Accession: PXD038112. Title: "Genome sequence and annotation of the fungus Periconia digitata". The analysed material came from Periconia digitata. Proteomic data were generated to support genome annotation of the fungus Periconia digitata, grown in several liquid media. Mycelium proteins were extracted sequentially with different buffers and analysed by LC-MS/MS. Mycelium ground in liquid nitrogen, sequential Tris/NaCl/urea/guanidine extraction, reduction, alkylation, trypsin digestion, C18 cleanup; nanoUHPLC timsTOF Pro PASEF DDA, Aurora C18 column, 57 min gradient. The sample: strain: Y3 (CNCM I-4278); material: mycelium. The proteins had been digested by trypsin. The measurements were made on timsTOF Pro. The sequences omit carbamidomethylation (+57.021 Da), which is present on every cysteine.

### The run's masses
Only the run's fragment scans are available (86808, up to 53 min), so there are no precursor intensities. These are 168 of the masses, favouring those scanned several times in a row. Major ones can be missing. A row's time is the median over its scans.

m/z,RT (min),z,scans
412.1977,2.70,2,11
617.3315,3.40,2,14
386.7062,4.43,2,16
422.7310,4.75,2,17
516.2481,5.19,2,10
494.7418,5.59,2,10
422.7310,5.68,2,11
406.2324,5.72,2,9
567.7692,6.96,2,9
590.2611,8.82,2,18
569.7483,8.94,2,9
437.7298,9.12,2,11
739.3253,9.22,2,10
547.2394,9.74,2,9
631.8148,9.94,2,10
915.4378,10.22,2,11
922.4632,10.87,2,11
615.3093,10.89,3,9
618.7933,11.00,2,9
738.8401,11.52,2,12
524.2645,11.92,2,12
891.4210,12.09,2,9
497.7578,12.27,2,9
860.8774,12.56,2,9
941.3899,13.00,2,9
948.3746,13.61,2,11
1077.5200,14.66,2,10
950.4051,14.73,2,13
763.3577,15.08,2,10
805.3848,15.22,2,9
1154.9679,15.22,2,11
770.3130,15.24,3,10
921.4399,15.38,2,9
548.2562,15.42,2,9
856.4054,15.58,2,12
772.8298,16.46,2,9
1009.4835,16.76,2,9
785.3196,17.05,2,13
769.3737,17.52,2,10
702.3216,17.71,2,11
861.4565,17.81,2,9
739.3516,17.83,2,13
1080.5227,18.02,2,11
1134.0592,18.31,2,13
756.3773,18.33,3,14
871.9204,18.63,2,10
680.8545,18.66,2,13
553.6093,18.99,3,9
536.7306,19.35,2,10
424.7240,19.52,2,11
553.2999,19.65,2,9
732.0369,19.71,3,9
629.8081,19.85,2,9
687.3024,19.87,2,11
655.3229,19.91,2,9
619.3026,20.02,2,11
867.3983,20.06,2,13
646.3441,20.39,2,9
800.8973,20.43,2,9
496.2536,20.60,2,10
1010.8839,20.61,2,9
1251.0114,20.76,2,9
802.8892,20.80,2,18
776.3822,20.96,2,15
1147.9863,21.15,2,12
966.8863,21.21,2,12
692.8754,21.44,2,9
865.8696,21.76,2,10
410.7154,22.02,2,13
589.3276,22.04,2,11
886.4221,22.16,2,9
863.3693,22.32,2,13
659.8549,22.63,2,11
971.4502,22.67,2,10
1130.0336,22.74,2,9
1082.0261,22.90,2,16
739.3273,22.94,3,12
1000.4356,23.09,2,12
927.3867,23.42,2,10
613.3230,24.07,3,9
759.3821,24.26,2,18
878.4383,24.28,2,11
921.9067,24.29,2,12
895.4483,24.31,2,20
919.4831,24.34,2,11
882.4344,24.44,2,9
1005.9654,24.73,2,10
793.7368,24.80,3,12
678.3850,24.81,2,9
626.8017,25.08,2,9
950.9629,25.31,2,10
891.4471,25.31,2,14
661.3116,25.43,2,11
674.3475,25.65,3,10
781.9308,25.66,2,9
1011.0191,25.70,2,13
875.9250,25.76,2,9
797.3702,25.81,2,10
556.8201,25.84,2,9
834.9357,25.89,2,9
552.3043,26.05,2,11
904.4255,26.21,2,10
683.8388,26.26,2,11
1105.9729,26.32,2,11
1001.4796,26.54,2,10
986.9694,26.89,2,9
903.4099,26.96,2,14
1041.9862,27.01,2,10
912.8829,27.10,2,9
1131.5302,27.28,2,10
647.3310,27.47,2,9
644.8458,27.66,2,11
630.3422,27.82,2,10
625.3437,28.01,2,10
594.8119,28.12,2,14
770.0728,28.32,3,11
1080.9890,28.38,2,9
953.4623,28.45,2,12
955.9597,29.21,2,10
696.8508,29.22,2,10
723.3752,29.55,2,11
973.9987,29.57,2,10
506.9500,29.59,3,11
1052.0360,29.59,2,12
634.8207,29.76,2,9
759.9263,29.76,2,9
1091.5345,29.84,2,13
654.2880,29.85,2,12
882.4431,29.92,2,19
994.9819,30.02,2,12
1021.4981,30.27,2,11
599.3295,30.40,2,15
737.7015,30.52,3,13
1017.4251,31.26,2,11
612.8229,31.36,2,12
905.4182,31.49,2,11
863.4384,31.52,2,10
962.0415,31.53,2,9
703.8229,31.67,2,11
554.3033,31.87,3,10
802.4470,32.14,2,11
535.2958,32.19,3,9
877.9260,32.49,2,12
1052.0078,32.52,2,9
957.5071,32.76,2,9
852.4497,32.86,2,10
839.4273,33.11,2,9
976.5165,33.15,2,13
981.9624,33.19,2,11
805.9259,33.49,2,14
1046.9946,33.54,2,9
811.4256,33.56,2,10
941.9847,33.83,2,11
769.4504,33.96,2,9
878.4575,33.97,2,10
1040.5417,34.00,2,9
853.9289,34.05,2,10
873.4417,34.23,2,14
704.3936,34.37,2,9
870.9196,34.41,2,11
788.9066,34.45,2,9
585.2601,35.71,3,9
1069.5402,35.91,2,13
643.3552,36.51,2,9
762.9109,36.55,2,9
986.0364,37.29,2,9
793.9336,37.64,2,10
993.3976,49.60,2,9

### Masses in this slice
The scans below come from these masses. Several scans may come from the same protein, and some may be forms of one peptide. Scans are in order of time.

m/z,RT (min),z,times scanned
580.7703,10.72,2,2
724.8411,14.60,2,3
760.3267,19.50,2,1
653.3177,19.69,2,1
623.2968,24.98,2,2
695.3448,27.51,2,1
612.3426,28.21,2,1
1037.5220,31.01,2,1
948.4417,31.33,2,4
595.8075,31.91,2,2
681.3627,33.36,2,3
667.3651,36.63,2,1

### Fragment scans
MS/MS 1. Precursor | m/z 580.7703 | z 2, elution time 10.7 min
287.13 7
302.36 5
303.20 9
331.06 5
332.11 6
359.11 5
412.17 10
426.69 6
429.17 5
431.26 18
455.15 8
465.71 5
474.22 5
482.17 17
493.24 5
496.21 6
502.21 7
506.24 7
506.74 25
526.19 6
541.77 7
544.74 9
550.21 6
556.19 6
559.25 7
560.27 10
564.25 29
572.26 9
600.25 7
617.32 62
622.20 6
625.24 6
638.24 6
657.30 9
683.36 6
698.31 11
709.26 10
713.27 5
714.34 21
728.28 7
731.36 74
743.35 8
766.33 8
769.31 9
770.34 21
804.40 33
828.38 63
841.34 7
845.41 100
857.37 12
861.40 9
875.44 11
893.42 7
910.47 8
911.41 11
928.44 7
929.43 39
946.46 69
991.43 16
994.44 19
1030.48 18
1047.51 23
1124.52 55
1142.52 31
Proposed sequence: (ac)-ATTNNGEGAVGK
Confidence: 0.95
From: Fructose-1,6-bisphosphatase (PDIGIT_LOCUS3699, A0A9W4U959)
Identified fragments:
mz,ion
303.20,y3
431.26,y5
617.32,y7
731.36,y8
845.41,y9
946.46,y10
1047.51,y11
714.34,y8-NH3
828.38,y9-NH3
928.44,y10-H2O
929.43,y10-NH3
1030.48,y11-NH3
713.27,b7-NH3
769.31,b8-H2O
841.34,b9-NH3
572.26,p-NH3^2+

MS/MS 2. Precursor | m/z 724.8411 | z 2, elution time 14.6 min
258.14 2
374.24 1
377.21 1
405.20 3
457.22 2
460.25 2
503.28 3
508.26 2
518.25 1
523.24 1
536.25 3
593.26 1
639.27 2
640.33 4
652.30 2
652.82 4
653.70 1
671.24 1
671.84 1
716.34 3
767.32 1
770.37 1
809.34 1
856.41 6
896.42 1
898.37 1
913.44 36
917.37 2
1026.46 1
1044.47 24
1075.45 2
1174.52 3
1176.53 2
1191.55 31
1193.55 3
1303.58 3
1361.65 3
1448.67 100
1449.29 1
Proposed sequence: SGIFMGSEHEVQK
Confidence: 0.99
From: Fructose-1,6-bisphosphatase (PDIGIT_LOCUS3699, A0A9W4U959)
Identified fragments:
mz,ion
374.24,y3
503.28,y4
640.33,y5
856.41,y7
913.44,y8
457.22,y8^2+
1044.47,y9
1191.55,y10
652.82,y11^2+
1361.65,y12
258.14,b3
536.25,b5
809.34,b8
1075.45,b10
1174.52,b11
896.42,y8-NH3
1026.46,y9-H2O
518.25,b5-H2O
508.26,a5
716.34,p-NH3^2+
1448.67,p

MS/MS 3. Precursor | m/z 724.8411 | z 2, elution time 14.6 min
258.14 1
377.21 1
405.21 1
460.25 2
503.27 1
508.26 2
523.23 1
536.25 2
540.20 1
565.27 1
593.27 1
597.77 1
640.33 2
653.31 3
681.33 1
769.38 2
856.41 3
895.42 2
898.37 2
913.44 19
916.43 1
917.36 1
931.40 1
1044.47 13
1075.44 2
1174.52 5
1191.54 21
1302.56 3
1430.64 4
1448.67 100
The same precursor as scan 2 and at about the same time. Recurring here: scan 2's b10, b11, y4, y5, y7, y8, y9 and y10.
Proposed sequence: SGIFMGSEHEVQK
Confidence: 0.99
From: Fructose-1,6-bisphosphatase (PDIGIT_LOCUS3699, A0A9W4U959)
Identified fragments:
mz,ion
503.27,y4
640.33,y5
769.38,y6
856.41,y7
913.44,y8
1044.47,y9
1191.54,y10
681.33,y12^2+
258.14,b3
405.21,b4
536.25,b5
593.27,b6
1075.44,b10
1174.52,b11
1302.56,b12
895.42,y8-H2O
508.26,a5
1448.67,p

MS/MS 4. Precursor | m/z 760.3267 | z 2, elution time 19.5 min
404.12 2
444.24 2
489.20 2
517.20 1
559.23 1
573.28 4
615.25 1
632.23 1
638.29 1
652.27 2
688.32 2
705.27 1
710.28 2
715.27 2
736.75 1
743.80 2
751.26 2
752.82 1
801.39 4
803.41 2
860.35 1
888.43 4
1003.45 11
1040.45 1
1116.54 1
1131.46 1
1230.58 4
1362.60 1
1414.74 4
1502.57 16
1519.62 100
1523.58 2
Proposed sequence: CENLDSLDEPEAK
Confidence: 0.99
From: AP complex subunit beta (PDIGIT_LOCUS10779, A0A9W4UKI1)
Identified fragments:
mz,ion
444.24,y4
573.28,y5
801.39,y7
888.43,y8
1003.45,y9
1116.54,y10
1230.58,y11
404.12,b3
632.23,b5

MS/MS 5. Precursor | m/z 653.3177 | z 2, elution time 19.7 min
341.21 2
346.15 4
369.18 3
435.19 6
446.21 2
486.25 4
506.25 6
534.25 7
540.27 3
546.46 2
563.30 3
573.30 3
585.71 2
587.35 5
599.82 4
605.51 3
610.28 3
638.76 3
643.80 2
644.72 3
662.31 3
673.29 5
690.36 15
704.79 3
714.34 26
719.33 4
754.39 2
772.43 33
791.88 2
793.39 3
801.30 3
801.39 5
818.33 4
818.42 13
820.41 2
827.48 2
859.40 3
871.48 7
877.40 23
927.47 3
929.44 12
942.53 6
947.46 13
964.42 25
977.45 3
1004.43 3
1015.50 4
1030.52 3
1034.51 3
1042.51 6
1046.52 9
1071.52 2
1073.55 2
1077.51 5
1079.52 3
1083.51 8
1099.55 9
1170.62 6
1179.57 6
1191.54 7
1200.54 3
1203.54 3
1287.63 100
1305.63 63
Proposed sequence: QMVEQSDLIDK
Confidence: 0.90
From: AP complex subunit beta (PDIGIT_LOCUS10779, A0A9W4UKI1)
Identified fragments:
mz,ion
690.36,y6
818.42,y7
947.46,y8
1046.52,y9
818.33,b7
801.39,y7-NH3
929.44,y8-H2O
801.30,b7-NH3

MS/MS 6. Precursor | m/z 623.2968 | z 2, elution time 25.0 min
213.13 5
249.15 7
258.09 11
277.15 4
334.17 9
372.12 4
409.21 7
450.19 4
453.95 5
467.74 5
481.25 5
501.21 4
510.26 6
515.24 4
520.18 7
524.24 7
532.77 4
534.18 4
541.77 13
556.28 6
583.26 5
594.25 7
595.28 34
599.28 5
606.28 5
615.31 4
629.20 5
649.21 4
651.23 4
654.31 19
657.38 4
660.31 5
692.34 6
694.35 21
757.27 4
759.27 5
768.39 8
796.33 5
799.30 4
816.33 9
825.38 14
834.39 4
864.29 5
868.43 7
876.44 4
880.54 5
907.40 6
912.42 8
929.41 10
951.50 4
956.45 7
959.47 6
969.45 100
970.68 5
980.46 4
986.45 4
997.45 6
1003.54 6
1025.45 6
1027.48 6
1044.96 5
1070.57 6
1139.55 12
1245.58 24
Proposed sequence: YIGSMVADAYR
Confidence: 0.99
From: Fructose-1,6-bisphosphatase (PDIGIT_LOCUS3699, A0A9W4U959)
Identified fragments:
mz,ion
524.24,y4
595.28,y5
694.35,y6
825.38,y7
912.42,y8
969.45,y9
541.77,y10^2+
277.15,b2
334.17,b3
532.77,y10-H2O^2+
249.15,a2
1245.58,p

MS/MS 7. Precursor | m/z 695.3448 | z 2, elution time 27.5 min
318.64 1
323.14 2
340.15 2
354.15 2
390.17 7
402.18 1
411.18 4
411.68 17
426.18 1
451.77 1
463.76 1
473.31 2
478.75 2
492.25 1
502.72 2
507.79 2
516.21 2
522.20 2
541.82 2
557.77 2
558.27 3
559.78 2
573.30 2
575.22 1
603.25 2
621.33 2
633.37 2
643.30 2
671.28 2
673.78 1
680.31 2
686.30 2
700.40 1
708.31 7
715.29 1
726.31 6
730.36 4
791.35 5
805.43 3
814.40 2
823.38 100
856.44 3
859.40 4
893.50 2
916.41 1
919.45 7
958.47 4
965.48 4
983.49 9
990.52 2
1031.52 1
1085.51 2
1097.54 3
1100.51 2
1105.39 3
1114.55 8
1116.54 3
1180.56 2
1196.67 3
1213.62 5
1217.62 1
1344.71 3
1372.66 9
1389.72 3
Proposed sequence: EDILKPGTEMVAS
Confidence: 0.75
Other contenders: none of these [0.25]
From: Fructose-1,6-bisphosphatase (PDIGIT_LOCUS3699, A0A9W4U959), if the peptide is right
Identified fragments:
mz,ion
791.35,y8
919.45,y9
983.49,b9
492.25,b9^2+
1114.55,b10
557.77,b10^2+
1213.62,b11
340.15,b3-H2O
965.48,b9-H2O
1097.54,b10-NH3

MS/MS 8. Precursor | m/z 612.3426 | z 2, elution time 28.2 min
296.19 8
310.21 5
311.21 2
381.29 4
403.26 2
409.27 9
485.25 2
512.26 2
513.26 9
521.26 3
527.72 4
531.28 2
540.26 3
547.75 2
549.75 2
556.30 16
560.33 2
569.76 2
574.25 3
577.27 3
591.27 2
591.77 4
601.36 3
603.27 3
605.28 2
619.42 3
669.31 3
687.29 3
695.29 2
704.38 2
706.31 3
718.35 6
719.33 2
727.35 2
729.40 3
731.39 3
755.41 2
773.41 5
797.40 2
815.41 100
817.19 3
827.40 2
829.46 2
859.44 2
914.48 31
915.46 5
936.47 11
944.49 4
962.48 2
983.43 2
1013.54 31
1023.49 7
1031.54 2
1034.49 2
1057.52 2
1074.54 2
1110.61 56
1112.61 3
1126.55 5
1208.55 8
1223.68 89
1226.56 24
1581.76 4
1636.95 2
Proposed sequence: LPVVPIEEAEK
Confidence: 0.99
From: Partial AB-hydrolase lipase domain-containing protein (PDIGIT_LOCUS2016, A0A9W4U402)
Identified fragments:
mz,ion
605.28,y5
718.35,y6
815.41,y7
914.48,y8
1013.54,y9
1110.61,y10
310.21,b3
409.27,b4
619.42,b6
797.40,y7-H2O
381.29,a4
540.26,PIEEA internal
669.31,PIEEAE internal

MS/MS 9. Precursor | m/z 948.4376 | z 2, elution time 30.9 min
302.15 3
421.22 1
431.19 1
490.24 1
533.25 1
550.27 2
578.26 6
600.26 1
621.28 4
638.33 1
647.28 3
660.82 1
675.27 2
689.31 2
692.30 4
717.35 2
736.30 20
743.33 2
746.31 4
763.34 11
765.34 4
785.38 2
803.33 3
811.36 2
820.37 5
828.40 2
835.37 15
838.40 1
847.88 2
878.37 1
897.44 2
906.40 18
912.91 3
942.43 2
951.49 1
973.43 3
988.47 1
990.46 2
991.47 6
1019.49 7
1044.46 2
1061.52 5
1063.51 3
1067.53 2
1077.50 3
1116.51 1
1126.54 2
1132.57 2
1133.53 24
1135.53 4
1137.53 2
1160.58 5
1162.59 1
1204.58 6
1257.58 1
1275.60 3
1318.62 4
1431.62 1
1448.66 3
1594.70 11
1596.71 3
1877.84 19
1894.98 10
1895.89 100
Proposed sequence: AMVFENAGGLAVDSNMNR
Confidence: 0.99
From: Fructose-1,6-bisphosphatase (PDIGIT_LOCUS3699, A0A9W4U959)
Identified fragments:
mz,ion
621.28,y5
736.30,y6
835.37,y7
906.40,y8
1019.49,y9
1133.53,y11
1204.58,y12
1318.62,y13
1594.70,y15
912.91,y17^2+
302.15,b3
578.26,b5
692.30,b6
763.34,b7
820.37,b8
990.46,b10
1061.52,b11
1160.58,b12
1275.60,b13
1116.51,y11-NH3
838.40,y16-H2O^2+
746.31,b7-NH3
803.33,b8-NH3
973.43,b10-NH3
1044.46,b11-NH3
1257.58,b13-H2O
550.27,a5

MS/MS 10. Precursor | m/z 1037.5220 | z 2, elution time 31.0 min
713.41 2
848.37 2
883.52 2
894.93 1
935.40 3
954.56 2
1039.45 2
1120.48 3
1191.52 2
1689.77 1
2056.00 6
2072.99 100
Proposed sequence: ATLVNLTGLAGQSNATGDDQK
Confidence: 0.90
From: Fructose-1,6-bisphosphatase (PDIGIT_LOCUS3699, A0A9W4U959)
Identified fragments:
mz,ion
848.37,y8
935.40,y9
1120.48,y11
1191.52,y12
894.93,y18^2+
713.41,b7
883.52,b9
954.56,b10

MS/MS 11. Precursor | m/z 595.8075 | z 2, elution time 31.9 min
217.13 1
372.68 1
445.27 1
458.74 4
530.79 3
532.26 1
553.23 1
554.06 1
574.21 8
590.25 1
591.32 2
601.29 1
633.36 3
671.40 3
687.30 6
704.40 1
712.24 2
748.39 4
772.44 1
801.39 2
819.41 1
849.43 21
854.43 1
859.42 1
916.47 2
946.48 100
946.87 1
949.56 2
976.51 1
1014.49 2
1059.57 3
Proposed sequence: none found

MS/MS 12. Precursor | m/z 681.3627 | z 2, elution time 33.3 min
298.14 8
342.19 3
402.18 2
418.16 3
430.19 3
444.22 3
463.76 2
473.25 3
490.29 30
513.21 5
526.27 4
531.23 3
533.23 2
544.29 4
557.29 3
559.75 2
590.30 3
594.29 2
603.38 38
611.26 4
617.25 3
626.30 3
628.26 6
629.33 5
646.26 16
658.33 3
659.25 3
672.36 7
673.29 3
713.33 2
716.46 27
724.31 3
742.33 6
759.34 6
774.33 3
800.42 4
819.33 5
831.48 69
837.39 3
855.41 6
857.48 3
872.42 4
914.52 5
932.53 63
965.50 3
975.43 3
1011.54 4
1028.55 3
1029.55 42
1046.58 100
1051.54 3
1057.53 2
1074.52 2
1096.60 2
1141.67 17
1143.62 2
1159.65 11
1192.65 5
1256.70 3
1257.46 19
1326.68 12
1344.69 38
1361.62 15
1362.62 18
Proposed sequence: DSINTDIITLTR
Confidence: 0.99
From: Fructose-1,6-bisphosphatase (PDIGIT_LOCUS3699, A0A9W4U959)
Identified fragments:
mz,ion
490.29,y4
603.38,y5
716.46,y6
831.48,y7
932.53,y8
1046.58,y9
1159.65,y10
430.19,b4
531.23,b5
646.26,b6
759.34,b7
872.42,b8
914.52,y8-H2O
1028.55,y9-H2O
1029.55,y9-NH3
298.14,b3-H2O
628.26,b6-H2O
742.33,b7-NH3
855.41,b8-NH3
672.36,p-H2O^2+

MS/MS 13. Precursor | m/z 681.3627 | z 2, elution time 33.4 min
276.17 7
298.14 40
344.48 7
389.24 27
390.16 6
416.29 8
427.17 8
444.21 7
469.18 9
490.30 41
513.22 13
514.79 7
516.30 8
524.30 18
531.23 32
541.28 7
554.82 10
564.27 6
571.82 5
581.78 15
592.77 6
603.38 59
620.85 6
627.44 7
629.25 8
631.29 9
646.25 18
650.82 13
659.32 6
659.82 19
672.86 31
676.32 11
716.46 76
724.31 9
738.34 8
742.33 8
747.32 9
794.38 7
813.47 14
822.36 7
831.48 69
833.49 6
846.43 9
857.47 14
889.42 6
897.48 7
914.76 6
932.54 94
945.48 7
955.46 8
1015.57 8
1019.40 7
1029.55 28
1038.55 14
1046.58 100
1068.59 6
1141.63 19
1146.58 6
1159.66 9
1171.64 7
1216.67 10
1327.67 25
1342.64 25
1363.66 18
Same precursor as scan 12 and at about the same time. The peaks in common include that scan's b5, y4, y5, y6, y7, y8, y9 and y10.
Proposed sequence: DSINTDIITLTR
Confidence: 0.99
From: Fructose-1,6-bisphosphatase (PDIGIT_LOCUS3699, A0A9W4U959)
Identified fragments:
mz,ion
276.17,y2
389.24,y3
490.30,y4
603.38,y5
716.46,y6
831.48,y7
932.54,y8
1046.58,y9
1159.66,y10
531.23,b5
813.47,y7-H2O
1029.55,y9-NH3
514.79,y9-H2O^2+
1141.63,y10-H2O
571.82,y10-NH3^2+
298.14,b3-H2O
513.22,b5-H2O
742.33,b7-NH3
955.46,b9-H2O
672.86,p-NH3^2+
444.21,INTD internal

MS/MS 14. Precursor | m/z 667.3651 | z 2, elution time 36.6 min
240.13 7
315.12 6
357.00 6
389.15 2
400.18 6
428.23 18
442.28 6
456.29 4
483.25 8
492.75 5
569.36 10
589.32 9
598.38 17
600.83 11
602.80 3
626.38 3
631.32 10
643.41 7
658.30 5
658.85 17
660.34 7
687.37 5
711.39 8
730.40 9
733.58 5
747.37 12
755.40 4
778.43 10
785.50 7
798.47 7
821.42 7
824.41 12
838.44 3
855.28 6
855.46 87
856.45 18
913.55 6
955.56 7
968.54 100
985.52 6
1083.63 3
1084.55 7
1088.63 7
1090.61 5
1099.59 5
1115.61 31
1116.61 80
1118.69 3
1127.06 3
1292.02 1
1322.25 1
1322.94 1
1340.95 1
Proposed sequence: KLDVIGNDLFIS
Confidence: 0.98
From: Fructose-1,6-bisphosphatase (PDIGIT_LOCUS3699, A0A9W4U959)
Identified fragments:
mz,ion
456.29,b4
569.36,b5
626.38,b6
855.46,b8
428.23,b8^2+
968.54,b9
1115.61,b10
747.37,y7-H2O
838.44,b8-NH3
658.85,p-NH3^2+
400.18,IGND internal

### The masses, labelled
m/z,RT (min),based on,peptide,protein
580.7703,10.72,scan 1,(ac)-ATTNNGEGAVGK,"Fructose-1,6-bisphosphatase (A0A9W4U959)"
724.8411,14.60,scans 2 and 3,SGIFMGSEHEVQK,"Fructose-1,6-bisphosphatase (A0A9W4U959)"
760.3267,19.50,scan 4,CENLDSLDEPEAK,AP complex subunit beta (A0A9W4UKI1)
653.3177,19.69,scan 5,QMVEQSDLIDK,AP complex subunit beta (A0A9W4UKI1)
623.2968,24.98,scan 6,YIGSMVADAYR,"Fructose-1,6-bisphosphatase (A0A9W4U959)"
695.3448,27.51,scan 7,EDILKPGTEMVAS (uncertain),"Fructose-1,6-bisphosphatase (A0A9W4U959), if the peptide is right"
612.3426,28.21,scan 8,LPVVPIEEAEK,Partial AB-hydrolase lipase domain-containing protein (A0A9W4U402)
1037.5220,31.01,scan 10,ATLVNLTGLAGQSNATGDDQK,"Fructose-1,6-bisphosphatase (A0A9W4U959)"
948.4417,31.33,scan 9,AMVFENAGGLAVDSNMNR,"Fructose-1,6-bisphosphatase (A0A9W4U959)"
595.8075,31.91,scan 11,not assigned,-
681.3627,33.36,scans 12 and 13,DSINTDIITLTR,"Fructose-1,6-bisphosphatase (A0A9W4U959)"
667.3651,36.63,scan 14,KLDVIGNDLFIS,"Fructose-1,6-bisphosphatase (A0A9W4U959)"

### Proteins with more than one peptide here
- Scans 1, 2, 3, 6, 9, 10, 12, 13 and 14: 7 peptides of Fructose-1,6-bisphosphatase (PDIGIT_LOCUS3699, A0A9W4U959). These scans cover residues 2-25, 62-94, 257-267, 298-315 and 328-340 of its 350 residues. Scan 7 may belong here too.
- Scans 4 and 5: 2 peptides of AP complex subunit beta (PDIGIT_LOCUS10779, A0A9W4UKI1). These scans cover residues 161-171 and 438-450 of its 707 residues.